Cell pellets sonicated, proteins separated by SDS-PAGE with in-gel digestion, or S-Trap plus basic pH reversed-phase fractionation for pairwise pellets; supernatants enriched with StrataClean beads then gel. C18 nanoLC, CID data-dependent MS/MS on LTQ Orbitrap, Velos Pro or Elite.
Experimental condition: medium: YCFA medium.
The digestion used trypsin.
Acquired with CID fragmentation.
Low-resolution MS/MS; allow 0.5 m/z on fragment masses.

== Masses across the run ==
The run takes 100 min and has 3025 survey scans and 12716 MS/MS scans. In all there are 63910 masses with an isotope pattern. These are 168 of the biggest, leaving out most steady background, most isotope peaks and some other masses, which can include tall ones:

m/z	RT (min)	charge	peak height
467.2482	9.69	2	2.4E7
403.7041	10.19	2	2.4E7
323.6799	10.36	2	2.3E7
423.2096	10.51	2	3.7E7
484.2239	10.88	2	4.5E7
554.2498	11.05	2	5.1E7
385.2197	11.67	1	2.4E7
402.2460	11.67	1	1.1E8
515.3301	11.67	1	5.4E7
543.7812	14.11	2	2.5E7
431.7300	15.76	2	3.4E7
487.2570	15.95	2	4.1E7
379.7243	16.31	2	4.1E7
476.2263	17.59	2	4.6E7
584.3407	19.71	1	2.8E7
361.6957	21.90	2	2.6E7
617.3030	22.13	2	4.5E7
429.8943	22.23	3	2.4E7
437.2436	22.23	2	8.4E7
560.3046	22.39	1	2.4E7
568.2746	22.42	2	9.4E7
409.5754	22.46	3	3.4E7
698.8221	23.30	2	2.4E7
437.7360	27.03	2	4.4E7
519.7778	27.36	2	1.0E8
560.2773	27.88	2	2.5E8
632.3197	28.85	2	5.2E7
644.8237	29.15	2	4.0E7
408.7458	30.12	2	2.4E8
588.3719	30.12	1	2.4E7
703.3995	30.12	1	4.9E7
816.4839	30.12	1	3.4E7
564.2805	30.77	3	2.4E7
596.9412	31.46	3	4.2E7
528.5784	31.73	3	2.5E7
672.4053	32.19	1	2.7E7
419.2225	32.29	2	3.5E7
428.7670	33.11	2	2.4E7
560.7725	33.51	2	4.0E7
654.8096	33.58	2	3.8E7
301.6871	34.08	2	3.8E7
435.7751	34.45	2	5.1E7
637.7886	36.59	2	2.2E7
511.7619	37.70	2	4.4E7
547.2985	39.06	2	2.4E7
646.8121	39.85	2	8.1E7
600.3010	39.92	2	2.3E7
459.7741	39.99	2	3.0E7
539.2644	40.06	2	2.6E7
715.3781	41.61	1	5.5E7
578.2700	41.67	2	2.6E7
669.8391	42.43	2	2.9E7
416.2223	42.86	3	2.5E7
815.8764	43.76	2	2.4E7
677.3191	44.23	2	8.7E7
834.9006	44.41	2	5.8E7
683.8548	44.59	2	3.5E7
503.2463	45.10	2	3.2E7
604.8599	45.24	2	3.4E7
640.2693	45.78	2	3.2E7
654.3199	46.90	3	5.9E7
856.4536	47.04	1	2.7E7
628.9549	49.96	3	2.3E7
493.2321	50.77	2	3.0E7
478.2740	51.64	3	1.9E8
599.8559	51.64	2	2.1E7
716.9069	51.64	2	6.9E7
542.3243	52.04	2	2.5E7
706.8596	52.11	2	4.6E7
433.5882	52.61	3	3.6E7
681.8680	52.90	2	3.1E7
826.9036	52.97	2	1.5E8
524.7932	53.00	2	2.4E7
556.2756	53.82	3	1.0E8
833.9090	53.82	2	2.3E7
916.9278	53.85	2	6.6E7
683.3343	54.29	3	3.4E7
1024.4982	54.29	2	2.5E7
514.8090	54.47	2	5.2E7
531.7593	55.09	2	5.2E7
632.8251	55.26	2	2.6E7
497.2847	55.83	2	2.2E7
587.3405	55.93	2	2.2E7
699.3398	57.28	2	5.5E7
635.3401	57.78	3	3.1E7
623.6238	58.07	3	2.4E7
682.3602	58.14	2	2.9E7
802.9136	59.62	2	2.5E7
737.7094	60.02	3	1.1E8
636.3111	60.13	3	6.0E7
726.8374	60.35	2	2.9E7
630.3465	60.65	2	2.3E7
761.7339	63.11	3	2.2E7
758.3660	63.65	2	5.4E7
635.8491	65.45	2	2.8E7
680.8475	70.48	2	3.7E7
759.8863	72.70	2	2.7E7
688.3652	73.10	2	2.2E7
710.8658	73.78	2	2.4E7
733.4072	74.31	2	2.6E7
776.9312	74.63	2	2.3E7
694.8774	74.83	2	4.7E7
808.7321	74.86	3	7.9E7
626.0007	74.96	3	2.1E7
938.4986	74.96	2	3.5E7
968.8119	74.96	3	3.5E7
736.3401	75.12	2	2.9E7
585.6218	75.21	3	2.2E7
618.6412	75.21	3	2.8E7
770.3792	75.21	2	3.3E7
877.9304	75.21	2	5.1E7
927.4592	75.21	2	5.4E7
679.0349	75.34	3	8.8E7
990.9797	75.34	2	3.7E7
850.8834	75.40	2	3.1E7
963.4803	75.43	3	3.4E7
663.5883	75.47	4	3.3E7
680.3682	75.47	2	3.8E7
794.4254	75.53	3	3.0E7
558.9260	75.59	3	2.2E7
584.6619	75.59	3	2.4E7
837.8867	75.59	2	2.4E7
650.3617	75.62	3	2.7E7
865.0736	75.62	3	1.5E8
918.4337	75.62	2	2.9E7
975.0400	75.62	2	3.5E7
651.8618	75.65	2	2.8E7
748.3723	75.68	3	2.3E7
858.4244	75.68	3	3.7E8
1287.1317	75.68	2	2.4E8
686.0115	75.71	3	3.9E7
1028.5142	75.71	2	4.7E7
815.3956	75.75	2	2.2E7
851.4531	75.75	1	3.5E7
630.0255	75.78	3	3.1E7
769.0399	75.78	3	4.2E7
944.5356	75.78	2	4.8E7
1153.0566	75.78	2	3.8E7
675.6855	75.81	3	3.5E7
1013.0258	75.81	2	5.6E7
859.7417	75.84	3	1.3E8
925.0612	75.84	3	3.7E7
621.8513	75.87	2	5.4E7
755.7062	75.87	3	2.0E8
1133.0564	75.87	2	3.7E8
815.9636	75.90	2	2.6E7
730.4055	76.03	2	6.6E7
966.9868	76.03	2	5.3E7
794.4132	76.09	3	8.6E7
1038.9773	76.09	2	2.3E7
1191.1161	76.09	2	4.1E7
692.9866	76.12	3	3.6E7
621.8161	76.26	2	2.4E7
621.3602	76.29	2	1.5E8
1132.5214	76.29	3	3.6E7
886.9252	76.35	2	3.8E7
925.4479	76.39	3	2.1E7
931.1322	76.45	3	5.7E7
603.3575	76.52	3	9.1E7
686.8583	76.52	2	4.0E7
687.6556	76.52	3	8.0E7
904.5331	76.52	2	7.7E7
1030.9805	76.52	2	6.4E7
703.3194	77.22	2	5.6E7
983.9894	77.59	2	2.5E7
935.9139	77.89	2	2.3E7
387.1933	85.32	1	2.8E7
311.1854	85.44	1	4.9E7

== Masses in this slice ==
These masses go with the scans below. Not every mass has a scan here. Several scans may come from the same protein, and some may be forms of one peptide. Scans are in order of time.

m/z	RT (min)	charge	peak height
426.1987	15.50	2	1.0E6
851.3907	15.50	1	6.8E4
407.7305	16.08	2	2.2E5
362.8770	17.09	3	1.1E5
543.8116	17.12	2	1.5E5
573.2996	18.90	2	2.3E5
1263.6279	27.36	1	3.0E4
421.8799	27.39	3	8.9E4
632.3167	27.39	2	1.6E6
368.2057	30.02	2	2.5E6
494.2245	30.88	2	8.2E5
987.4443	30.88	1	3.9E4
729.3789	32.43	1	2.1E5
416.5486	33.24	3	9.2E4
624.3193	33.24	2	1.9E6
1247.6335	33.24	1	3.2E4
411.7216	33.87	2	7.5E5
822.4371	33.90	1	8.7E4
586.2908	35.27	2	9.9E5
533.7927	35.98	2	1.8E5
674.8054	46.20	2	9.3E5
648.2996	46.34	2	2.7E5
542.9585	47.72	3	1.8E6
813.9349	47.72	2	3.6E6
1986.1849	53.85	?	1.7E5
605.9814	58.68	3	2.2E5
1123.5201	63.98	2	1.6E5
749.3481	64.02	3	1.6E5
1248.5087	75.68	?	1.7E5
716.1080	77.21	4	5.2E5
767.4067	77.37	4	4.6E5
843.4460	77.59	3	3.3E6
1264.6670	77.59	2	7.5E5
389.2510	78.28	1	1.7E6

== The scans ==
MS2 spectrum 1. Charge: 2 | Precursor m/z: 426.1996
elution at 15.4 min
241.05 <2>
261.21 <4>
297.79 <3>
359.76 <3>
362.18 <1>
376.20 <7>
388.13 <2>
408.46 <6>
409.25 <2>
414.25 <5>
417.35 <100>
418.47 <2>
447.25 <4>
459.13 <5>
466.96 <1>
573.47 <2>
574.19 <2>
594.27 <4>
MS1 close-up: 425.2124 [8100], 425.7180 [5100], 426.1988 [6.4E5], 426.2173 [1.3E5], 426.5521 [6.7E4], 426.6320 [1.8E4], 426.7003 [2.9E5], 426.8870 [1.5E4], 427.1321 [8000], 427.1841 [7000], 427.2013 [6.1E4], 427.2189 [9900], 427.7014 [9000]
Possible identities:
1. QEFADGGK, 0.99
Protein: 3-hydroxybutyryl-CoA dehydrogenase (SAMN02745229_03521, A0A1M6DHA0, Butyrivibrio fibrisolvens)
Ions assigned:
| m/z | ion |
|---|---|
| 261.21 | y3 |
| 297.79 | y6^2 |
| 376.20 | y4 |
| 417.35 | precursor-H2O^2 |
| 447.25 | y5 |
| 459.13 | b4-NH3 |
| 594.27 | y6 |

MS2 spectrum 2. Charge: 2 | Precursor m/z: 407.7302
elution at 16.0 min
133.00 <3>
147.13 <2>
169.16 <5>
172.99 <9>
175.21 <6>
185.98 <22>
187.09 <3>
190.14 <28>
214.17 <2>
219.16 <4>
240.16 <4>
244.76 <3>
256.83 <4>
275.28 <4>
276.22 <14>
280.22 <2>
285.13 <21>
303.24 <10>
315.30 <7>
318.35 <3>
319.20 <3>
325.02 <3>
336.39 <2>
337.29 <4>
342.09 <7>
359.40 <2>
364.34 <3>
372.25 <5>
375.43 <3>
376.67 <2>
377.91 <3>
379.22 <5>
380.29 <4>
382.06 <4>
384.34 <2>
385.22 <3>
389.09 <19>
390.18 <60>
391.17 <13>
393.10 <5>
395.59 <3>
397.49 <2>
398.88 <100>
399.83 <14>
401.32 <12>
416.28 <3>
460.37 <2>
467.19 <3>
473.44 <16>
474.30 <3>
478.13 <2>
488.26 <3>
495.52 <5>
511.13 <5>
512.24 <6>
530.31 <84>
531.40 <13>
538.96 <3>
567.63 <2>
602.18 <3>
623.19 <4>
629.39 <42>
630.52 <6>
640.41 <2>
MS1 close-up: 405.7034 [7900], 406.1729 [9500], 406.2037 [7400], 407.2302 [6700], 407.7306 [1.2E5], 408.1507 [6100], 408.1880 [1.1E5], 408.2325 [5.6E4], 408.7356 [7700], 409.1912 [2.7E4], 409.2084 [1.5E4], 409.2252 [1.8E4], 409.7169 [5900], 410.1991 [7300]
Possible identities:
1. ANVGGIQR, 0.99
Protein: Uncharacterized protein (SAMN02745229_00862, A0A1M5V4X0, Butyrivibrio fibrisolvens)
Ions assigned:
| m/z | ion |
|---|---|
| 175.21 | y1 |
| 185.98 | b2 |
| 285.13 | b3 |
| 303.24 | y2 |
| 342.09 | b4 |
| 398.88 | precursor-H2O^2 |
| 416.28 | y3 |
| 473.44 | y4 |
| 474.30 | y4 13C |
| 530.31 | y5 |
| 531.40 | y5 13C |
| 629.39 | y6 |
| 630.52 | y6 13C |
| 640.41 | b7 |

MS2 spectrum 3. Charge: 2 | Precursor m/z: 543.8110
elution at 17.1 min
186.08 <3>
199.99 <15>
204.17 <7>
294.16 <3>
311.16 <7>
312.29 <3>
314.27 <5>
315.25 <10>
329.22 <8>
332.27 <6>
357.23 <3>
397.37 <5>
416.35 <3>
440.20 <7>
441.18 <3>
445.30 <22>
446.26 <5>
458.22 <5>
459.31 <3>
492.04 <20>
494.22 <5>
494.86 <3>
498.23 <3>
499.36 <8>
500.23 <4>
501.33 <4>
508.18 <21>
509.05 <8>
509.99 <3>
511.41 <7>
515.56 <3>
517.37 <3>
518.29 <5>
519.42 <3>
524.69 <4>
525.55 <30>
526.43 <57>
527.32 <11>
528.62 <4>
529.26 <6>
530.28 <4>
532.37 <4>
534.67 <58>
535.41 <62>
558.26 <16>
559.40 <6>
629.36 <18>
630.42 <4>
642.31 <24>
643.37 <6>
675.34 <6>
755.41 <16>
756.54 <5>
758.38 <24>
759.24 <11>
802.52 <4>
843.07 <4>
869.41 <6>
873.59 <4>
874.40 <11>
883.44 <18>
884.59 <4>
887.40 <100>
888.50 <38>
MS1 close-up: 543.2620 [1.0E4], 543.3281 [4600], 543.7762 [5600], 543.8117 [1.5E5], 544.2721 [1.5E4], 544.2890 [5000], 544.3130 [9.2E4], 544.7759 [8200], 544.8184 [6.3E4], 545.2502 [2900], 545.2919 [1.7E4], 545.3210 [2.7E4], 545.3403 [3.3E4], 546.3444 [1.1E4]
Possible identities:
1. AKEEAIIQGK, 0.99
Protein: Uncharacterized protein (SAMN02745229_01294, A0A1M5X4Z7, Butyrivibrio fibrisolvens)
Ions assigned:
| m/z | ion |
|---|---|
| 186.08 | y2-H2O |
| 199.99 | b2 |
| 204.17 | y2 |
| 311.16 | b3-H2O |
| 315.25 | y6^2 |
| 329.22 | b3 |
| 332.27 | y3 |
| 440.20 | b4-H2O |
| 445.30 | y4 |
| 446.26 | y4 13C |
| 458.22 | b4 |
| 508.18 | y9^2 |
| 529.26 | b5 |
| 534.67 | precursor-H2O^2 |
| 558.26 | y5 |
| 559.40 | y5 13C |
| 629.36 | y6 |
| 630.42 | y6 13C |
| 642.31 | b6 |
| 643.37 | b6 13C |
| 755.41 | b7 |
| 756.54 | b7 13C |
| 758.38 | y7 |
| 759.24 | y7 13C |
| 869.41 | y8-H2O |
| 883.44 | b8 |
| 884.59 | b8 13C |
| 887.40 | y8 |
| 888.50 | y8 13C |

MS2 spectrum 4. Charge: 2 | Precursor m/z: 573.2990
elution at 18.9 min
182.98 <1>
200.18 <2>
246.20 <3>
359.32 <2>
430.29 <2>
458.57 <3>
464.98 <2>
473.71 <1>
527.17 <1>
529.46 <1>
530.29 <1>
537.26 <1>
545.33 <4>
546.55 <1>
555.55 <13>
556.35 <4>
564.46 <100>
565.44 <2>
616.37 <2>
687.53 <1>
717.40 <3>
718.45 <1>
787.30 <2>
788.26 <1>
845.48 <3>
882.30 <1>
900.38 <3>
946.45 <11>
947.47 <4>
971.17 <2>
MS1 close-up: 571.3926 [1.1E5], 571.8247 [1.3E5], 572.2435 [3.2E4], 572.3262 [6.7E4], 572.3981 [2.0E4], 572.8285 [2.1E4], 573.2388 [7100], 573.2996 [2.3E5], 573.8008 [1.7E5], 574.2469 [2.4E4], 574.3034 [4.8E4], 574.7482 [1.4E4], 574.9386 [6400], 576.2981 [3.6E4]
Possible identities:
1. AQTQTADAIAR, 0.99
Protein: Endonuclease MutS2 (mutS2, A0A1M5UYD3, Butyrivibrio fibrisolvens)
Ions assigned:
| m/z | ion |
|---|---|
| 200.18 | b2 |
| 246.20 | y2 |
| 430.29 | y4 |
| 530.29 | b5 |
| 545.33 | y5 |
| 564.46 | precursor-H2O^2 |
| 616.37 | y6 |
| 717.40 | y7 |
| 718.45 | y7 13C |
| 845.48 | y8 |
| 900.38 | b9 |
| 946.45 | y9 |
| 947.47 | y9 13C |

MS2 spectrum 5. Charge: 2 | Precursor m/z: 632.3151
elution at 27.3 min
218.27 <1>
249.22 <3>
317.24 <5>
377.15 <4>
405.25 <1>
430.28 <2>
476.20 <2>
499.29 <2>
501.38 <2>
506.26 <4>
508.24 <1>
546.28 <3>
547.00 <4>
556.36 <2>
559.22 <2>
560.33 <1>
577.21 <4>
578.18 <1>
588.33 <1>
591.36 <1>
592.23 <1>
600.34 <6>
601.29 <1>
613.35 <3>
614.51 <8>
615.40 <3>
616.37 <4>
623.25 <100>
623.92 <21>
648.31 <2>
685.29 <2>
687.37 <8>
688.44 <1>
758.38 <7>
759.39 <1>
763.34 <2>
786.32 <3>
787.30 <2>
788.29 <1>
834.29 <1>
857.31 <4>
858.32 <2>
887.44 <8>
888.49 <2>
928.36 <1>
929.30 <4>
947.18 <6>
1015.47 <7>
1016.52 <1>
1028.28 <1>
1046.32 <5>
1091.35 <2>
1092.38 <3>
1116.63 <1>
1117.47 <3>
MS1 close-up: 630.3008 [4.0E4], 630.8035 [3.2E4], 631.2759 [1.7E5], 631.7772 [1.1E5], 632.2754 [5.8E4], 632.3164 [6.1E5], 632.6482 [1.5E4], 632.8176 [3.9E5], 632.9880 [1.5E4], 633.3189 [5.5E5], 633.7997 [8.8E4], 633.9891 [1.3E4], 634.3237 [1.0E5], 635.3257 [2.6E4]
Possible identities:
1. M(ox)TQEAADAIVAK, 0.99
Protein: 3-hydroxybutyryl-CoA dehydrogenase (SAMN02745229_03521, A0A1M6DHA0, Butyrivibrio fibrisolvens)
Ions assigned:
| m/z | ion |
|---|---|
| 317.24 | y3 |
| 377.15 | b3 |
| 430.28 | y4 |
| 501.38 | y5 |
| 506.26 | b4 |
| 577.21 | b5 |
| 578.18 | b5 13C |
| 616.37 | y6 |
| 623.25 | precursor-H2O^2 |
| 687.37 | y7 |
| 688.44 | y7 13C |
| 758.38 | y8 |
| 759.39 | y8 13C |
| 887.44 | y9 |
| 888.49 | y9 13C |
| 929.30 | b9-H2O |
| 1015.47 | y10 |
| 1016.52 | y10 13C |
| 1046.32 | b10 |
| 1117.47 | b11 |

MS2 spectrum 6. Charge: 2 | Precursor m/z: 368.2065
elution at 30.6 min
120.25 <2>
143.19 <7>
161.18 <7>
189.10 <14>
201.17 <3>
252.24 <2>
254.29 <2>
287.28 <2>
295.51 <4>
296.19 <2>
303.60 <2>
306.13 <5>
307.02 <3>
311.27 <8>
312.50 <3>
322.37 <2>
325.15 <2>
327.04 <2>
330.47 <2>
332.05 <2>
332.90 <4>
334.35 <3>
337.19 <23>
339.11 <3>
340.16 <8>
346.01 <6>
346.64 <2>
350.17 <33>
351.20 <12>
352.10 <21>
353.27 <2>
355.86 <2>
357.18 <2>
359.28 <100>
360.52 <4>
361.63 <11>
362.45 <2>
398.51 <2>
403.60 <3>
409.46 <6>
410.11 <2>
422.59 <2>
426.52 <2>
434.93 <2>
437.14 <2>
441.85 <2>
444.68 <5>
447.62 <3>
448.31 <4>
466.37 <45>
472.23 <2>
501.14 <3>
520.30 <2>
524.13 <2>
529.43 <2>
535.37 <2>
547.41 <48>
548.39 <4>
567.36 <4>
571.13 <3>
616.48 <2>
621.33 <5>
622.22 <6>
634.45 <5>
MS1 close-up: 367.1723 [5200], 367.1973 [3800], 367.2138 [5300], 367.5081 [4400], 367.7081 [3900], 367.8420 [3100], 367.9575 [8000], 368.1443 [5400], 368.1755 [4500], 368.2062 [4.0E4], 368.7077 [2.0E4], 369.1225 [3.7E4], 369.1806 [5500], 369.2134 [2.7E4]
Possible identities: not identified

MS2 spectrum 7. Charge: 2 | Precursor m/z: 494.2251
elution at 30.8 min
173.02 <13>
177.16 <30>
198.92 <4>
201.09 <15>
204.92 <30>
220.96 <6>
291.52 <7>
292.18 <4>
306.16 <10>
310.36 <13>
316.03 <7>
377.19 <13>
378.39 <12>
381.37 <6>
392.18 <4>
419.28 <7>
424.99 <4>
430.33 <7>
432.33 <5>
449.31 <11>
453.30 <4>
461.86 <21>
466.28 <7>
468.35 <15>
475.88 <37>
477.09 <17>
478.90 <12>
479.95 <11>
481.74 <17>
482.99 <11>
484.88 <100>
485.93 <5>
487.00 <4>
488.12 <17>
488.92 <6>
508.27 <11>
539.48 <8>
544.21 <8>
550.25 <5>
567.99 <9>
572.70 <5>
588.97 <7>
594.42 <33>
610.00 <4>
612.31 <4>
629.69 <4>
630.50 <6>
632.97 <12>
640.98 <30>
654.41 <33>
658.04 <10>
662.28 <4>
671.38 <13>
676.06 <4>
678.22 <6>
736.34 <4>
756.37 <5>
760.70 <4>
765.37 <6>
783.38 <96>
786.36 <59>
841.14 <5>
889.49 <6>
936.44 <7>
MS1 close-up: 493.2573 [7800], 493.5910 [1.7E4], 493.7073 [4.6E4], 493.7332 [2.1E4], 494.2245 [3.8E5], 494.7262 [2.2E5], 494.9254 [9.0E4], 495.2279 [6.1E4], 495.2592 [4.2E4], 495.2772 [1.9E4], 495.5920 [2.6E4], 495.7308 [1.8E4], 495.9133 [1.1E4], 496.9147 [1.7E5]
Possible identities:
1. GFEDTGAYK, 0.99
Protein: Uncharacterized protein (SAMN02745229_01294, A0A1M5X4Z7, Butyrivibrio fibrisolvens)
Ions assigned:
| m/z | ion |
|---|---|
| 177.16 | a2 |
| 292.18 | y2-H2O |
| 306.16 | a3 |
| 310.36 | y2 |
| 381.37 | y3 |
| 449.31 | b4 |
| 484.88 | precursor-H2O^2 |
| 539.48 | y5 |
| 550.25 | b5 |
| 654.41 | y6 |
| 678.22 | b7 |
| 765.37 | y7-H2O |
| 783.38 | y7 |

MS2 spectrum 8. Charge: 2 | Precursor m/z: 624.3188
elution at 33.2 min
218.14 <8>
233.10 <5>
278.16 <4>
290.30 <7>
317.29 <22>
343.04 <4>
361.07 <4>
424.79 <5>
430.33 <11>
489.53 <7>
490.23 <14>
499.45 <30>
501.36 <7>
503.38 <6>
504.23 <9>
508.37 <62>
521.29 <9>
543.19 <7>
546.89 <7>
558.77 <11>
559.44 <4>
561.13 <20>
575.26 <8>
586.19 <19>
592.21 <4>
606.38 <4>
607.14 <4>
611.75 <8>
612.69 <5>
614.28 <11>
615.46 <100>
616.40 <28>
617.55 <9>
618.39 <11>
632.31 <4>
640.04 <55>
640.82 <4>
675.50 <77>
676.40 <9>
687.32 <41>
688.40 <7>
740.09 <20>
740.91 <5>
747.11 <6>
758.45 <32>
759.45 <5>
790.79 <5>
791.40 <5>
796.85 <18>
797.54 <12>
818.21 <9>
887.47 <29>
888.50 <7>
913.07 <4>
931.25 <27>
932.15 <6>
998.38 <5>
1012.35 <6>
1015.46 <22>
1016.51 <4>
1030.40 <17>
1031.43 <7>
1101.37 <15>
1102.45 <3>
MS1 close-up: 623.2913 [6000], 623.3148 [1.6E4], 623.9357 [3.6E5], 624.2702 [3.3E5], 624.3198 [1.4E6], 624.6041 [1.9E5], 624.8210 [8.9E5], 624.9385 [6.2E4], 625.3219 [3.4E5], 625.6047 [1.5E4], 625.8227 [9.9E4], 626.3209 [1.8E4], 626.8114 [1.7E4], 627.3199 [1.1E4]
Compared with scan 5, the neutral mass is about 15.99 Da lighter. Recurring here: scan 5's y3, y4, y5, y7, y8, y9 and y10. Moved by the same mass: that scan's b3 to 361.07, b4 to 490.23, b5 to 561.13, b10 to 1030.40, b11 to 1101.37.
Possible identities:
1. MTQEAADAIVAK, 0.99
Protein: 3-hydroxybutyryl-CoA dehydrogenase (SAMN02745229_03521, A0A1M6DHA0, Butyrivibrio fibrisolvens)
Ions assigned:
| m/z | ion |
|---|---|
| 218.14 | y2 |
| 233.10 | b2 |
| 317.29 | y3 |
| 343.04 | b3-H2O |
| 361.07 | b3 |
| 430.33 | y4 |
| 490.23 | b4 |
| 499.45 | y10-H2O^2 |
| 501.36 | y5 |
| 508.37 | y10^2 |
| 543.19 | b5-H2O |
| 558.77 | y11^2 |
| 561.13 | b5 |
| 614.28 | b6-H2O |
| 615.46 | precursor-H2O^2 |
| 632.31 | b6 |
| 687.32 | y7 |
| 688.40 | y7 13C |
| 747.11 | b7 |
| 758.45 | y8 |
| 759.45 | y8 13C |
| 818.21 | b8 |
| 887.47 | y9 |
| 888.50 | y9 13C |
| 931.25 | b9 |
| 932.15 | b9 13C |
| 998.38 | y10-NH3 |
| 1012.35 | b10-H2O |
| 1015.46 | y10 |
| 1016.51 | y10 13C |
| 1030.40 | b10 |
| 1031.43 | b10 13C |
| 1101.37 | b11 |
| 1102.45 | b11 13C |

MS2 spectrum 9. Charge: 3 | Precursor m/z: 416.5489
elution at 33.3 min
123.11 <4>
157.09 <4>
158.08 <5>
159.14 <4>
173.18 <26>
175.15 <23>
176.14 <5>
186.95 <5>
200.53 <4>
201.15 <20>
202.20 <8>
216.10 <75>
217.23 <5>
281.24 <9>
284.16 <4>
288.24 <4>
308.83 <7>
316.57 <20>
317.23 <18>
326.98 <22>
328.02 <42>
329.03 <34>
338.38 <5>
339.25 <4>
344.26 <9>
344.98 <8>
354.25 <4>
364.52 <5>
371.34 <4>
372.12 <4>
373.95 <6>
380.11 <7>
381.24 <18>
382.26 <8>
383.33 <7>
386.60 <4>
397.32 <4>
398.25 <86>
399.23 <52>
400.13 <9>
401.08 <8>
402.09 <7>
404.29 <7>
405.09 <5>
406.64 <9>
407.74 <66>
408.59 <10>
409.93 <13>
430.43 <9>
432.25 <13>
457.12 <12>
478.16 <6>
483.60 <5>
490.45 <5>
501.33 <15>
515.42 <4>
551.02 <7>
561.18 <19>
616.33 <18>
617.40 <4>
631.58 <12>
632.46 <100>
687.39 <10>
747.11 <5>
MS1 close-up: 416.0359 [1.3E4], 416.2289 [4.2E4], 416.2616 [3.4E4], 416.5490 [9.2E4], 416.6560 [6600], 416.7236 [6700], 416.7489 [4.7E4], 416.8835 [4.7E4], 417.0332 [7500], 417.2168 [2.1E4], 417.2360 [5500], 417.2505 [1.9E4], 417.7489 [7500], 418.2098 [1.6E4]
Same neutral mass as scan 8, in a different charge state and at about the same time. The peaks in common include scan 8's b5, y3, y4, y5 and y7.
Possible identities:
1. MTQEAADAIVAK, 0.99
Protein: 3-hydroxybutyryl-CoA dehydrogenase (SAMN02745229_03521, A0A1M6DHA0, Butyrivibrio fibrisolvens)
Ions assigned:
| m/z | ion |
|---|---|
| 201.15 | y2-NH3 |
| 216.10 | y4^2 or b2-NH3 |
| 281.24 | b5^2 |
| 308.83 | y6^2 |
| 316.57 | b6^2 |
| 317.23 | y3 |
| 344.26 | y7^2 |
| 409.93 | b8^2 |
| 430.43 | y4 |
| 501.33 | y5 |
| 561.18 | b5 |
| 616.33 | y6 |
| 617.40 | y6 13C |
| 687.39 | y7 |

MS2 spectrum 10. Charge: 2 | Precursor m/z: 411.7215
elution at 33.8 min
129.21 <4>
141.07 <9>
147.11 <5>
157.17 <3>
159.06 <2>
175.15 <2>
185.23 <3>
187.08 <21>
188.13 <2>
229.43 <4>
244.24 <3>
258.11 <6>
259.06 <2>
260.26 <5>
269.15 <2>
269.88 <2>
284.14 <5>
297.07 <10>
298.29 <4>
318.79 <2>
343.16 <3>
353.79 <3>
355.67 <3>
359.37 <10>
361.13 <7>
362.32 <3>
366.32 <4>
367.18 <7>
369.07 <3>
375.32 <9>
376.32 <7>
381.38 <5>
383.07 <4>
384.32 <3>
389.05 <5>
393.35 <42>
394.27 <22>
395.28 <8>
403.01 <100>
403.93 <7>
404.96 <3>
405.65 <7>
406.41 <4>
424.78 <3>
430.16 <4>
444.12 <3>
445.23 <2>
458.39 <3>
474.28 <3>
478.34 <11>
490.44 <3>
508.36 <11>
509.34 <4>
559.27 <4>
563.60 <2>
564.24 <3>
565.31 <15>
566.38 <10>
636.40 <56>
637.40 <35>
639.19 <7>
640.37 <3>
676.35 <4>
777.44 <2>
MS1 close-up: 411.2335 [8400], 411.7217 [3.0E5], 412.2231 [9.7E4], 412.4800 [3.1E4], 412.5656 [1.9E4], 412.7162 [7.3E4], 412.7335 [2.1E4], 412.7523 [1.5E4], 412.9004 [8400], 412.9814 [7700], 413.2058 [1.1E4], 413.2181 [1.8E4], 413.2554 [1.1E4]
Possible identities:
1. ADAGFTIK, 0.99
Protein: MBG domain-containing protein (SAMN02745229_04142, A0A1M6GV77, Butyrivibrio fibrisolvens)
Ions assigned:
| m/z | ion |
|---|---|
| 147.11 | y1 |
| 159.06 | a2 |
| 187.08 | b2 |
| 258.11 | b3 |
| 260.26 | y2 |
| 297.07 | b4-H2O |
| 403.01 | precursor-H2O^2 |
| 444.12 | b5-H2O |
| 508.36 | y4 |
| 509.34 | y4 13C |
| 565.31 | y5 |
| 636.40 | y6 |
| 676.35 | b7 |

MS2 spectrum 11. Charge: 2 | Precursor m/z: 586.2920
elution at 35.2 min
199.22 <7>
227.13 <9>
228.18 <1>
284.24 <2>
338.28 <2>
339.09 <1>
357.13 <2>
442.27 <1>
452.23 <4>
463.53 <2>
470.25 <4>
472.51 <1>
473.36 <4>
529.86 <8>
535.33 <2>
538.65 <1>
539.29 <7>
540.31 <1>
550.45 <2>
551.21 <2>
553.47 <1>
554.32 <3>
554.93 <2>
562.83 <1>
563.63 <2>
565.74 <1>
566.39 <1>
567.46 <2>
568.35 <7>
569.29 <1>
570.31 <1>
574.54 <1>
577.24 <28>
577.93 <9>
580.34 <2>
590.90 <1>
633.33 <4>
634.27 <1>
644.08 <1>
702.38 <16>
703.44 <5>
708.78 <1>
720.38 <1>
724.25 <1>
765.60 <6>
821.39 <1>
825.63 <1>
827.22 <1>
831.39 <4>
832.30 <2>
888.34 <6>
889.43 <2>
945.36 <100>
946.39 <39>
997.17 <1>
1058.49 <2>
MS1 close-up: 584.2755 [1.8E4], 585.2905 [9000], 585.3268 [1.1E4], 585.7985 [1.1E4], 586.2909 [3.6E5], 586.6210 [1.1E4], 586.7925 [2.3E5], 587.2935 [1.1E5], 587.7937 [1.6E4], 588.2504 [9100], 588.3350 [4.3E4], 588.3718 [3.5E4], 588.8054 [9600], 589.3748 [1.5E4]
Possible identities:
1. IIGGEYSNYR, 0.99
Protein: Uncharacterized protein (SAMN02745229_01294, A0A1M5X4Z7, Butyrivibrio fibrisolvens)
Ions assigned:
| m/z | ion |
|---|---|
| 199.22 | a2 |
| 227.13 | b2 |
| 338.28 | y2 |
| 470.25 | b5 |
| 473.36 | y8^2 |
| 529.86 | y9^2 |
| 539.29 | y4 |
| 540.31 | y4 13C |
| 577.24 | precursor-H2O^2 |
| 633.33 | b6 |
| 634.27 | b6 13C |
| 702.38 | y5 |
| 703.44 | y5 13C |
| 831.39 | y6 |
| 832.30 | y6 13C |
| 888.34 | y7 |
| 889.43 | y7 13C |
| 945.36 | y8 |
| 946.39 | y8 13C |

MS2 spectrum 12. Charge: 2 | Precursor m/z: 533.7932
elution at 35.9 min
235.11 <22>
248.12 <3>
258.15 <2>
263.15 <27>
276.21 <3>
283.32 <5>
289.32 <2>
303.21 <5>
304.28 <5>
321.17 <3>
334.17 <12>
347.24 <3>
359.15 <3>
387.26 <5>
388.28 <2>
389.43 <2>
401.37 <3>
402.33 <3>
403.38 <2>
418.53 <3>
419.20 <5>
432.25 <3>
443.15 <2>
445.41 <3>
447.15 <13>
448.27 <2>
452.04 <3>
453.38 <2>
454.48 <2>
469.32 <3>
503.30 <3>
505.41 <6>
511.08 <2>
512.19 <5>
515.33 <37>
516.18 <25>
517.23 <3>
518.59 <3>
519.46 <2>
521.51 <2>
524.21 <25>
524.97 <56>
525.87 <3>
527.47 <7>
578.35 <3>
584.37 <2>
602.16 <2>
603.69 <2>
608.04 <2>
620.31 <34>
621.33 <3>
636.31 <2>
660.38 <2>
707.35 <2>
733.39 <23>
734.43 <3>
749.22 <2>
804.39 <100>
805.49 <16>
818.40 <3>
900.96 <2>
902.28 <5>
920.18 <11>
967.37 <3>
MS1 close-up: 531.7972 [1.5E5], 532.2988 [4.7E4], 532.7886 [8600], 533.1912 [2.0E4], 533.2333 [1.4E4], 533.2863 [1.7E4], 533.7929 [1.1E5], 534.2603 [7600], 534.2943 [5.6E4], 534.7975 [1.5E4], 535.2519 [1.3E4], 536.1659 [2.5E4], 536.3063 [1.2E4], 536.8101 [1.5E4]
Possible identities:
1. VYALSTEGVK, 0.95
Protein: Endonuclease MutS2 (mutS2, A0A1M5UYD3, Butyrivibrio fibrisolvens)
Ions assigned:
| m/z | ion |
|---|---|
| 235.11 | a2 |
| 263.15 | b2 |
| 303.21 | y3 |
| 334.17 | b3 |
| 419.20 | a4 |
| 432.25 | y4 |
| 447.15 | b4 |
| 448.27 | b4 13C |
| 524.97 | precursor-H2O^2 |
| 620.31 | y6 |
| 621.33 | y6 13C |
| 733.39 | y7 |
| 734.43 | y7 13C |
| 804.39 | y8 |
| 805.49 | y8 13C |

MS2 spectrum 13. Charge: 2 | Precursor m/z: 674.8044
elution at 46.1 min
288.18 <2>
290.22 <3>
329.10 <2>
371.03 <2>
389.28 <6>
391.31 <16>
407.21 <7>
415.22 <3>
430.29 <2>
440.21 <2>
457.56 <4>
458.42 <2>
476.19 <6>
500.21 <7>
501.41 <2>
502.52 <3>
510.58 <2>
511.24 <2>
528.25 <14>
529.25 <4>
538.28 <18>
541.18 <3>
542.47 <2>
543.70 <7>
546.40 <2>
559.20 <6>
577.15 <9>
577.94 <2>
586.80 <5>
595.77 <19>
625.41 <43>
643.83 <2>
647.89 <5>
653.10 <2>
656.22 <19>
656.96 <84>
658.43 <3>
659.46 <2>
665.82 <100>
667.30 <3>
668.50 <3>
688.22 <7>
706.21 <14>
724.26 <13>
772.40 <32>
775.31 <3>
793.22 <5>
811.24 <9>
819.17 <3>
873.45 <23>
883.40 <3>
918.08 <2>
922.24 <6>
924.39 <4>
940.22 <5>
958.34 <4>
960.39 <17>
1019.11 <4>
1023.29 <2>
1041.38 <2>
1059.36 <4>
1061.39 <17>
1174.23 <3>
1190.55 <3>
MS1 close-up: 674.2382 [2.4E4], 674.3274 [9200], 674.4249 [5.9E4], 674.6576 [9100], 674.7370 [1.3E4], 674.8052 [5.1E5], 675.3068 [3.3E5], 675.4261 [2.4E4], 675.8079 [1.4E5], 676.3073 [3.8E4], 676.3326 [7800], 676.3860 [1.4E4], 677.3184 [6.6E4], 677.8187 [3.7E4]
Possible identities:
1. SAETSTFSFTDR, 0.99
Protein: Uncharacterized protein (SAMN02745229_01294, A0A1M5X4Z7, Butyrivibrio fibrisolvens)
Ions assigned:
| m/z | ion |
|---|---|
| 288.18 | b3 |
| 290.22 | y2 |
| 389.28 | b4 |
| 391.31 | y3 |
| 476.19 | b5 |
| 538.28 | y4 |
| 559.20 | b6-H2O |
| 577.15 | b6 |
| 595.77 | y10^2 |
| 625.41 | y5 |
| 665.82 | precursor-H2O^2 |
| 706.21 | b7-H2O |
| 724.26 | b7 |
| 772.40 | y6 |
| 793.22 | b8-H2O |
| 811.24 | b8 |
| 873.45 | y7 |
| 958.34 | b9 |
| 960.39 | y8 |
| 1041.38 | b10-H2O |
| 1059.36 | b10 |
| 1061.39 | y9 |
| 1190.55 | y10 |

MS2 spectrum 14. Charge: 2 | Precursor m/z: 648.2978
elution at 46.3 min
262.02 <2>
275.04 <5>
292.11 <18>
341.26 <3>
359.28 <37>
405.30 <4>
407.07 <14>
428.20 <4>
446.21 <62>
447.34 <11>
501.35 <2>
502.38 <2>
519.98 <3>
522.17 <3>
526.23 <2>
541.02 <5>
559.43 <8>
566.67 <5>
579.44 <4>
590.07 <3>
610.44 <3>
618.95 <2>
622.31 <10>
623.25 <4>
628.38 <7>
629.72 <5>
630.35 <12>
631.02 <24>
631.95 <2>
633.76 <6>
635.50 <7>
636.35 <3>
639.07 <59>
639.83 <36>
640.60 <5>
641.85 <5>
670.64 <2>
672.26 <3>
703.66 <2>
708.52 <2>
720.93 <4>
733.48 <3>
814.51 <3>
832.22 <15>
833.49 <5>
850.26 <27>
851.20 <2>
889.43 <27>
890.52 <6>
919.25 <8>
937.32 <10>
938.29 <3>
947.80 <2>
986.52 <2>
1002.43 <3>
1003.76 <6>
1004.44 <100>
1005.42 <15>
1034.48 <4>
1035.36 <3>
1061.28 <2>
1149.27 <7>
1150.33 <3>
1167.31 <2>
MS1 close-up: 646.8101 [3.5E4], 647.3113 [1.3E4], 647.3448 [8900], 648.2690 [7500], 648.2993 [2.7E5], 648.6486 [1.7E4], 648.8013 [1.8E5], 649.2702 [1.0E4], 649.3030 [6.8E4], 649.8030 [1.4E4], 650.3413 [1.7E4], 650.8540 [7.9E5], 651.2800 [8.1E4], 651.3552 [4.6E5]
Possible identities:
1. YQDGWSISPDK, 0.99
Protein: Uncharacterized protein (SAMN02745229_00862, A0A1M5V4X0, Butyrivibrio fibrisolvens)
Ions assigned:
| m/z | ion |
|---|---|
| 262.02 | y2 |
| 275.04 | b2-NH3 |
| 292.11 | b2 |
| 359.28 | y3 |
| 407.07 | b3 |
| 428.20 | y4-H2O |
| 446.21 | y4 |
| 447.34 | y4 13C |
| 622.31 | a5 |
| 628.38 | y6-H2O |
| 639.07 | precursor-H2O^2 |
| 814.51 | y7-H2O |
| 832.22 | y7 or b7-H2O |
| 850.26 | b7 |
| 851.20 | b7 13C |
| 889.43 | y8 |
| 890.52 | y8 13C |
| 937.32 | b8 |
| 938.29 | b8 13C |
| 986.52 | y9-H2O |
| 1004.44 | y9 |
| 1005.42 | y9 13C |
| 1034.48 | b9 |
| 1035.36 | b9 13C |

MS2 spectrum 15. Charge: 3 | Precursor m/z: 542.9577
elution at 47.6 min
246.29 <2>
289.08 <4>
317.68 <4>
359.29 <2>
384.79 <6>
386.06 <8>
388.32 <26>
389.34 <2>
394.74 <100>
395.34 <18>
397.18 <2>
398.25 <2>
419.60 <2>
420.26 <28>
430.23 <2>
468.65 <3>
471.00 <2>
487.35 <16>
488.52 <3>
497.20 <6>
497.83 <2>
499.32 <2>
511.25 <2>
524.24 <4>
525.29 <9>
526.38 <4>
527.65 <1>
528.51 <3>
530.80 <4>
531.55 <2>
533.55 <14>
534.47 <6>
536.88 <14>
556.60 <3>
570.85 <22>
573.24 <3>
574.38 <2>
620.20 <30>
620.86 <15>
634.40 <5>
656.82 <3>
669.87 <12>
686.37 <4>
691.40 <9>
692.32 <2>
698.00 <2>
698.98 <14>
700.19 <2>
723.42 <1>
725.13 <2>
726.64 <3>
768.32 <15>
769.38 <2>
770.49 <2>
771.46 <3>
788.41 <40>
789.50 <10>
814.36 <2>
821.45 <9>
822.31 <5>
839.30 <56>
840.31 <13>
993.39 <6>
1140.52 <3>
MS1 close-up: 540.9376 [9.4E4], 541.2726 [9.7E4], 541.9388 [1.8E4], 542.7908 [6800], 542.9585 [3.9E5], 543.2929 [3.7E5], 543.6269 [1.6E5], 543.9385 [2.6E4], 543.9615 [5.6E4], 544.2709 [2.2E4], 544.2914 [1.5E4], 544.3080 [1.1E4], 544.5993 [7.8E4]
Possible identities:
1. TPVQVNEAPGFVVNR, 0.99
Protein: 3-hydroxybutyryl-CoA dehydrogenase (SAMN02745229_03521, A0A1M6DHA0, Butyrivibrio fibrisolvens)
Ions assigned:
| m/z | ion |
|---|---|
| 289.08 | y2 |
| 317.68 | y5^2 |
| 384.79 | b7^2 |
| 388.32 | y3 |
| 389.34 | y3 13C |
| 394.74 | y7^2 |
| 398.25 | a4 |
| 420.26 | b8^2 |
| 468.65 | b9^2 |
| 487.35 | y4 |
| 488.52 | y4 13C |
| 525.29 | b5 |
| 526.38 | b5 13C |
| 570.85 | b11^2 |
| 620.20 | b12^2 |
| 634.40 | y5 |
| 669.87 | b13^2 |
| 691.40 | y6 |
| 692.32 | y6 13C |
| 768.32 | b7 |
| 769.38 | b7 13C |
| 788.41 | y7 |
| 789.50 | y7 13C |
| 821.45 | b8-H2O |
| 822.31 | b8-H2O 13C |
| 839.30 | b8 |
| 840.31 | b8 13C |
| 993.39 | b10 |
| 1140.52 | b11 |

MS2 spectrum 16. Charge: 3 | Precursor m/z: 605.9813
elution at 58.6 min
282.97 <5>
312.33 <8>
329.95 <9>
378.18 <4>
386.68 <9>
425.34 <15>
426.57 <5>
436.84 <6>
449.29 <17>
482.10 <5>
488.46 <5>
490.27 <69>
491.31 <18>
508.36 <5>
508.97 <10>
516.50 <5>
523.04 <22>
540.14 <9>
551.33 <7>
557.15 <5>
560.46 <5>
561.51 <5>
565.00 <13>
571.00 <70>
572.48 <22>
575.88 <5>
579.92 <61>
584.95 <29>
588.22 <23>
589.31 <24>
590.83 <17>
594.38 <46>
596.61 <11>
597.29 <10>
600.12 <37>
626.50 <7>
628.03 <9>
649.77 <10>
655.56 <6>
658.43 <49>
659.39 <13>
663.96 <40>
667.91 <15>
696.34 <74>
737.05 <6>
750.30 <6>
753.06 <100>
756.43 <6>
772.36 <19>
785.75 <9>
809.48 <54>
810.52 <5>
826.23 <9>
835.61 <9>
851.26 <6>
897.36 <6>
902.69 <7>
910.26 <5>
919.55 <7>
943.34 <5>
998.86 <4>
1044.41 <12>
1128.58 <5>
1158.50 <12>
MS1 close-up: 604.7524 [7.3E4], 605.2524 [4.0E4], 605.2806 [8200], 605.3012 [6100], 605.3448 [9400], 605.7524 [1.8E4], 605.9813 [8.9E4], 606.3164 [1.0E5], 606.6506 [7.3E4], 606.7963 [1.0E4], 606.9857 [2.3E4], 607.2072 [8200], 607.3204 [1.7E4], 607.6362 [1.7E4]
Possible identities:
1. TPIIGMHFFNPAPVM(ox)K, 0.99
Protein: 3-hydroxybutyryl-CoA dehydrogenase (SAMN02745229_03521, A0A1M6DHA0, Butyrivibrio fibrisolvens)
Ions assigned:
| m/z | ion |
|---|---|
| 312.33 | b3 |
| 329.95 | y6^2 |
| 386.68 | y7^2 |
| 425.34 | b4 |
| 449.29 | b8^2 |
| 482.10 | b5 |
| 490.27 | y4 |
| 491.31 | y4 13C |
| 523.04 | b9^2 |
| 540.14 | y14^3 |
| 571.00 | b10-H2O^2 |
| 572.48 | y15^3 |
| 579.92 | b10^2 |
| 600.12 | precursor-H2O^3 |
| 658.43 | y6 |
| 659.39 | y6 13C |
| 663.96 | b12^2 |
| 667.91 | y11^2 |
| 696.34 | y12^2 |
| 750.30 | b7 |
| 753.06 | y13^2 |
| 772.36 | y7 |
| 809.48 | y14^2 |
| 835.61 | b15^2 |
| 897.36 | b8 |
| 919.55 | y8 |
| 1044.41 | b9 |
| 1158.50 | b10 |

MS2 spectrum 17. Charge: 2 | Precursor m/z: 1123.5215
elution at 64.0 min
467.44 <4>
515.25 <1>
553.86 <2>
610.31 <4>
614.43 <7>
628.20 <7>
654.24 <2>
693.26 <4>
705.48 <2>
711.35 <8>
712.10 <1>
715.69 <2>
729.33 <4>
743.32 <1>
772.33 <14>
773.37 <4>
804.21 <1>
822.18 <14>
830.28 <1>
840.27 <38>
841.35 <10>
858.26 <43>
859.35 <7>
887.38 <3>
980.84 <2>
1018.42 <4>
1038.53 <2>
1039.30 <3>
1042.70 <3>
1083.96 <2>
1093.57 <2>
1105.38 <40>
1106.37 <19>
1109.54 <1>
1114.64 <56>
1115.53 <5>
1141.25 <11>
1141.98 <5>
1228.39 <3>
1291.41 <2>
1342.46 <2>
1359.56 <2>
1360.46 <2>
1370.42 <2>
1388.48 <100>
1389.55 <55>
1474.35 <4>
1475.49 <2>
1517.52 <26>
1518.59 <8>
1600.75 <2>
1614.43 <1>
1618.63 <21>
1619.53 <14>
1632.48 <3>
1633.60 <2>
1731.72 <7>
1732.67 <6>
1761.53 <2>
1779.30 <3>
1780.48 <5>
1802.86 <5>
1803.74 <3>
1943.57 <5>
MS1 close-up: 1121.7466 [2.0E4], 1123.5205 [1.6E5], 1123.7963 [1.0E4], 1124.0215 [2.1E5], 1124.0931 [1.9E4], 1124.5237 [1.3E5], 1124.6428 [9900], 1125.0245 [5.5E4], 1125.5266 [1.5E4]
Possible identities:
1. VADGTALTEPSVSMDGTFYER, 0.99
Protein: MBG domain-containing protein (SAMN02745229_04142, A0A1M6GV77, Butyrivibrio fibrisolvens)
Ions assigned:
| m/z | ion |
|---|---|
| 610.31 | b7-H2O |
| 614.43 | y4 |
| 628.20 | b7 |
| 711.35 | b8-H2O |
| 729.33 | b8 |
| 772.33 | y6 |
| 773.37 | y6 13C |
| 840.27 | b9-H2O |
| 841.35 | b9-H2O 13C |
| 858.26 | b9 |
| 859.35 | b9 13C |
| 887.38 | y7 |
| 980.84 | y18^2 |
| 1018.42 | y8 |
| 1105.38 | y9 |
| 1106.37 | y9 13C |
| 1114.64 | precursor-H2O^2 |
| 1141.25 | b12 |
| 1228.39 | b13 |
| 1291.41 | y11 |
| 1359.56 | b14 |
| 1388.48 | y12 |
| 1389.55 | y12 13C |
| 1517.52 | y13 |
| 1518.59 | y13 13C |
| 1618.63 | y14 |
| 1619.53 | y14 13C |
| 1632.48 | b17 |
| 1633.60 | b17 13C |
| 1731.72 | y15 |
| 1732.67 | y15 13C |
| 1761.53 | b18-H2O |
| 1802.86 | y16 |
| 1803.74 | y16 13C |

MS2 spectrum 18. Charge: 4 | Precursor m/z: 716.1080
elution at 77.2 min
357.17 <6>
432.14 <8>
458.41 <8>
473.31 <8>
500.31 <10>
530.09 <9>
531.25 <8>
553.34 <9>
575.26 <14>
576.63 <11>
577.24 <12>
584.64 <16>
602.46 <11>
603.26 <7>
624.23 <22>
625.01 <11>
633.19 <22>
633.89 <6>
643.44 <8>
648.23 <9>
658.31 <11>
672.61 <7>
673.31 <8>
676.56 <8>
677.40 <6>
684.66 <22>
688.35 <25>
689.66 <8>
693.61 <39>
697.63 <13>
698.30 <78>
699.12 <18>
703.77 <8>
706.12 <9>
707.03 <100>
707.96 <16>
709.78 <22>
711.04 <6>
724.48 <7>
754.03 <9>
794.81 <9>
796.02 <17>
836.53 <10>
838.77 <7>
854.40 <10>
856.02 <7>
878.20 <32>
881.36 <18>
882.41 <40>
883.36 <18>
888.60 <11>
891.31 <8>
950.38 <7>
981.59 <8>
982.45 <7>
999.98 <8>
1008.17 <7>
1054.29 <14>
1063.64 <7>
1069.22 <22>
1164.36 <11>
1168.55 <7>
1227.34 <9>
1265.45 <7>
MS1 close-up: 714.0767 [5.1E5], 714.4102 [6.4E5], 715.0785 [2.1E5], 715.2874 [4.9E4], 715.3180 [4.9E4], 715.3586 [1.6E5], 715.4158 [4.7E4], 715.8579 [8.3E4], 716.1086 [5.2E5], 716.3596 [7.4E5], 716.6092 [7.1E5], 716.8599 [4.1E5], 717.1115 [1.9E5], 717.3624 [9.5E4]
Possible identities: unknown

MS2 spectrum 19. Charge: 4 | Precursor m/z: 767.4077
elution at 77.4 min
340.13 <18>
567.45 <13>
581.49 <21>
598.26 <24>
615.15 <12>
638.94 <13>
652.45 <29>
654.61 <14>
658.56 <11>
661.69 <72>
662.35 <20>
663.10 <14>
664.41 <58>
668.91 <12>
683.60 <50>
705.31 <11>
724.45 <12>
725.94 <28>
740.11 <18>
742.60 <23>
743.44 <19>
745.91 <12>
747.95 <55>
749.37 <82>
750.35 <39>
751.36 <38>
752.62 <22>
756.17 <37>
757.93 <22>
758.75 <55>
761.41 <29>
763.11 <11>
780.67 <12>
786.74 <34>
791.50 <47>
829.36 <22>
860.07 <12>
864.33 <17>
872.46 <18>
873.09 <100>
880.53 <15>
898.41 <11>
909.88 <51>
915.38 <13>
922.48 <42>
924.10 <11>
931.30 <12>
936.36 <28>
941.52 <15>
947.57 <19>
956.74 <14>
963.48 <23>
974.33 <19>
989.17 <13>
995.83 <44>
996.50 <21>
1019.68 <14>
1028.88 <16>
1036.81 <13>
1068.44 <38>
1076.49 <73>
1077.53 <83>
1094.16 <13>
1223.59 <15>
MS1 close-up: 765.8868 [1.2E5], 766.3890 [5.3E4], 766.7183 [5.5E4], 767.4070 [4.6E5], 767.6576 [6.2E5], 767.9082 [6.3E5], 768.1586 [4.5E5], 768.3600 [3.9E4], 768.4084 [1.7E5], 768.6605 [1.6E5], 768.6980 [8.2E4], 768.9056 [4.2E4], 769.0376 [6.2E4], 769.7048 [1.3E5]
Possible identities:
1. ILIPLINEGIFVYSEGISDIEGIDTAM(ox)K, 0.99
Protein: 3-hydroxybutyryl-CoA dehydrogenase (SAMN02745229_03521, A0A1M6DHA0, Butyrivibrio fibrisolvens)
Ions assigned:
| m/z | ion |
|---|---|
| 340.13 | b3 |
| 598.26 | y11^2 |
| 683.60 | y13^2 |
| 747.95 | y14^2 |
| 763.11 | precursor-H2O^4 |
| 786.74 | b14^2 |
| 791.50 | y15^2 |
| 873.09 | y16^2 |
| 922.48 | y17^2 |
| 936.36 | b17^2 |
| 963.48 | b9 |
| 995.83 | y18^2 |
| 1076.49 | b10 |
| 1094.16 | b20^2 |
| 1223.59 | b11 |

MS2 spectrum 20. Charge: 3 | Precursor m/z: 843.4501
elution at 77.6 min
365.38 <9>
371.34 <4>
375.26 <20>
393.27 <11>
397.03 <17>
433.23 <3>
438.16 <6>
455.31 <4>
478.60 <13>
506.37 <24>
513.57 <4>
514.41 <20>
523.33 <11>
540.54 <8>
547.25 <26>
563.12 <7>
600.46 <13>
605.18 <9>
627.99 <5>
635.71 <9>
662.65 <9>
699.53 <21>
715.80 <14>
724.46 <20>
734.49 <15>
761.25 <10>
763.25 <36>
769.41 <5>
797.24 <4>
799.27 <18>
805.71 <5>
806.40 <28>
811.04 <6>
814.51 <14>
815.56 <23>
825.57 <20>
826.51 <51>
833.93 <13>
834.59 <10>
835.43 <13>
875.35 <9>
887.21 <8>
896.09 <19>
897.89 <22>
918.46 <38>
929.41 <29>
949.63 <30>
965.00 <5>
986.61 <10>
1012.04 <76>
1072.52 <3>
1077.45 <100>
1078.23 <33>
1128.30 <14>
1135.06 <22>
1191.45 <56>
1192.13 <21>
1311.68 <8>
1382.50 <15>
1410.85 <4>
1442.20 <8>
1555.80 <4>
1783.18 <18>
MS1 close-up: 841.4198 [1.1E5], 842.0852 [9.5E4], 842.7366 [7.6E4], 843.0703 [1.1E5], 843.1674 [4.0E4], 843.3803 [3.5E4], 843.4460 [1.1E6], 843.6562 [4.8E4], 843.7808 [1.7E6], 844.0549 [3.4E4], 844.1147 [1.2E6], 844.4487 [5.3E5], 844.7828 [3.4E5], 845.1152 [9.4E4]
Possible identities:
1. TGLNTIATDPDLVVEAALEVMDIK, 0.90
Protein: 3-hydroxybutyryl-CoA dehydrogenase (SAMN02745229_03521, A0A1M6DHA0, Butyrivibrio fibrisolvens)
Ions assigned:
| m/z | ion |
|---|---|
| 375.26 | y3 |
| 506.37 | y4 |
| 600.46 | b6 |
| 605.18 | y5 |
| 715.80 | y13^2 |
| 734.49 | y6 |
| 806.40 | b16^2 |
| 897.89 | b18^2 |
| 918.46 | y8 |
| 929.41 | y17^2 |
| 965.00 | y18^2 |
| 1012.04 | b20^2 |
| 1072.52 | y20^2 |
| 1077.45 | b21^2 |
| 1135.06 | b22^2 |
| 1191.45 | b23^2 |
| 1311.68 | b13 |
| 1410.85 | b14 |

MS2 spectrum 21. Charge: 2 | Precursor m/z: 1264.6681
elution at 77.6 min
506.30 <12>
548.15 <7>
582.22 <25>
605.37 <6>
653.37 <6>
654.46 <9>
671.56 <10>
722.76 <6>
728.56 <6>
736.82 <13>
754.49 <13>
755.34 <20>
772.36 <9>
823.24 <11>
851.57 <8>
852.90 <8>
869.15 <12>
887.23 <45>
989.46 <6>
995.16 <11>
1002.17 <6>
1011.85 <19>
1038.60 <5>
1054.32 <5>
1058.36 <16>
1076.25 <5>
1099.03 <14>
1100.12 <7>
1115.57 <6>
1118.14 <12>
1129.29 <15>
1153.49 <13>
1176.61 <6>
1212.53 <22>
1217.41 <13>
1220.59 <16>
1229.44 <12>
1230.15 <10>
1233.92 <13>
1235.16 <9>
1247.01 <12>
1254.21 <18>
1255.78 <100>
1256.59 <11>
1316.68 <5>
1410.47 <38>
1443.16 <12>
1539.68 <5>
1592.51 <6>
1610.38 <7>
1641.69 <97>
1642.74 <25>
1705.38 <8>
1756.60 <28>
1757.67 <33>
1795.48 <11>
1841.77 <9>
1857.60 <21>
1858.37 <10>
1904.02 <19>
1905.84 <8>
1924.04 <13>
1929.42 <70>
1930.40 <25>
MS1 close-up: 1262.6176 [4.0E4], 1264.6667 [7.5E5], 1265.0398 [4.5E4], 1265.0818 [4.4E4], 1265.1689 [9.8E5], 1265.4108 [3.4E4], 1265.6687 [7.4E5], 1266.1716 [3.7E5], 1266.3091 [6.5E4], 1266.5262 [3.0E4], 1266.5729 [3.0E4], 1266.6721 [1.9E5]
Same neutral mass as scan 20, in a different charge state and at about the same time. The peaks in common include that scan's b14, y4 and y5.
Possible identities:
1. TGLNTIATDPDLVVEAALEVMDIK, 0.99
Protein: 3-hydroxybutyryl-CoA dehydrogenase (SAMN02745229_03521, A0A1M6DHA0, Butyrivibrio fibrisolvens)
Ions assigned:
| m/z | ion |
|---|---|
| 506.30 | y4 |
| 582.22 | b6-H2O |
| 605.37 | y5 |
| 653.37 | b7-H2O |
| 755.34 | b8-NH3 |
| 772.36 | b8 |
| 869.15 | b9-H2O |
| 887.23 | b9 |
| 989.46 | y9 |
| 1118.14 | y10 |
| 1129.29 | y21^2 |
| 1176.61 | y22-H2O^2 |
| 1212.53 | b12 |
| 1217.41 | y11 |
| 1255.78 | precursor-H2O^2 |
| 1316.68 | y12 |
| 1410.47 | b14 |
| 1539.68 | b15 |
| 1592.51 | b16-H2O |
| 1641.69 | y15 |
| 1642.74 | y15 13C |
| 1756.60 | y16 |
| 1757.67 | y16 13C |
| 1857.60 | y17 |
| 1905.84 | b19-H2O |
| 1924.04 | b19 |

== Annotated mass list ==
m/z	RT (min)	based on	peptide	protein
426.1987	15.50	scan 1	QEFADGGK	3-hydroxybutyryl-CoA dehydrogenase (A0A1M6DHA0)
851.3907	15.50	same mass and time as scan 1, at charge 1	QEFADGGK	3-hydroxybutyryl-CoA dehydrogenase (A0A1M6DHA0)
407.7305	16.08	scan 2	ANVGGIQR	Uncharacterized protein (A0A1M5V4X0)
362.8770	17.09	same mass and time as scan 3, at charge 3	AKEEAIIQGK	Uncharacterized protein (A0A1M5X4Z7)
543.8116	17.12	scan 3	AKEEAIIQGK	Uncharacterized protein (A0A1M5X4Z7)
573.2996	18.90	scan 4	AQTQTADAIAR	mutS2
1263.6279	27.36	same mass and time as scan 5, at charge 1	M(ox)TQEAADAIVAK	3-hydroxybutyryl-CoA dehydrogenase (A0A1M6DHA0)
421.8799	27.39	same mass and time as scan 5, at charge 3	M(ox)TQEAADAIVAK	3-hydroxybutyryl-CoA dehydrogenase (A0A1M6DHA0)
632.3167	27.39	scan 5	M(ox)TQEAADAIVAK	3-hydroxybutyryl-CoA dehydrogenase (A0A1M6DHA0)
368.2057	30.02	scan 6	not assigned	-
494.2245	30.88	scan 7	GFEDTGAYK	Uncharacterized protein (A0A1M5X4Z7)
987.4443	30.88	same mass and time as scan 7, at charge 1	GFEDTGAYK	Uncharacterized protein (A0A1M5X4Z7)
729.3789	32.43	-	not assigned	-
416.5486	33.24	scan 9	MTQEAADAIVAK	3-hydroxybutyryl-CoA dehydrogenase (A0A1M6DHA0)
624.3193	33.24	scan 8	MTQEAADAIVAK	3-hydroxybutyryl-CoA dehydrogenase (A0A1M6DHA0)
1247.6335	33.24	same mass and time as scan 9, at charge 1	MTQEAADAIVAK	3-hydroxybutyryl-CoA dehydrogenase (A0A1M6DHA0)
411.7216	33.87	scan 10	ADAGFTIK	MBG domain-containing protein (A0A1M6GV77)
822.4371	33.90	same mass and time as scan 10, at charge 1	ADAGFTIK	MBG domain-containing protein (A0A1M6GV77)
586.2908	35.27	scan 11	IIGGEYSNYR	Uncharacterized protein (A0A1M5X4Z7)
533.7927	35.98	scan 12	VYALSTEGVK	mutS2
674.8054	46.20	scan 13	SAETSTFSFTDR	Uncharacterized protein (A0A1M5X4Z7)
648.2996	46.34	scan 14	YQDGWSISPDK	Uncharacterized protein (A0A1M5V4X0)
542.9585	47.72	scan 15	TPVQVNEAPGFVVNR	3-hydroxybutyryl-CoA dehydrogenase (A0A1M6DHA0)
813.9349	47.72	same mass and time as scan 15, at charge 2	TPVQVNEAPGFVVNR	3-hydroxybutyryl-CoA dehydrogenase (A0A1M6DHA0)
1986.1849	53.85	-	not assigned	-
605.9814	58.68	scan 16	TPIIGMHFFNPAPVM(ox)K	3-hydroxybutyryl-CoA dehydrogenase (A0A1M6DHA0)
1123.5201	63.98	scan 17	VADGTALTEPSVSMDGTFYER	MBG domain-containing protein (A0A1M6GV77)
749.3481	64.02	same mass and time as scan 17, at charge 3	VADGTALTEPSVSMDGTFYER	MBG domain-containing protein (A0A1M6GV77)
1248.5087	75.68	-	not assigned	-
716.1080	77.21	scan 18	not assigned	-
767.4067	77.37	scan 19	ILIPLINEGIFVYSEGISDIEGIDTAM(ox)K	3-hydroxybutyryl-CoA dehydrogenase (A0A1M6DHA0)
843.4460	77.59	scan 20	TGLNTIATDPDLVVEAALEVMDIK	3-hydroxybutyryl-CoA dehydrogenase (A0A1M6DHA0)
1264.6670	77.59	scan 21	TGLNTIATDPDLVVEAALEVMDIK	3-hydroxybutyryl-CoA dehydrogenase (A0A1M6DHA0)
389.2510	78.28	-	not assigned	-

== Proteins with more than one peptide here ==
- Scans 1, 5, 8, 9, 15, 16, 19, 20 and 21: 6 peptides of 3-hydroxybutyryl-CoA dehydrogenase (SAMN02745229_03521, A0A1M6DHA0, Butyrivibrio fibrisolvens). These scans cover residues 35-42, 58-69, 72-95, 132-147 and 175-217 of its 292 residues.
- Scans 2 and 14: 2 peptides of Uncharacterized protein (SAMN02745229_00862, A0A1M5V4X0, Butyrivibrio fibrisolvens). These scans cover residues 59-66 and 179-189 of its 193 residues.
- Scans 3, 7, 11 and 13: 4 peptides of Uncharacterized protein (SAMN02745229_01294, A0A1M5X4Z7, Butyrivibrio fibrisolvens). These scans cover residues 504-513, 575-586, 598-607 and 641-649 of its 920 residues.
- Scans 4 and 12: 2 peptides of Endonuclease MutS2 (mutS2, A0A1M5UYD3, Butyrivibrio fibrisolvens). These scans cover residues 46-56 and 453-462 of its 803 residues.
- Scans 10 and 17: 2 peptides of MBG domain-containing protein (SAMN02745229_04142, A0A1M6GV77, Butyrivibrio fibrisolvens). These scans cover residues 134-141 and 217-237 of its 427 residues.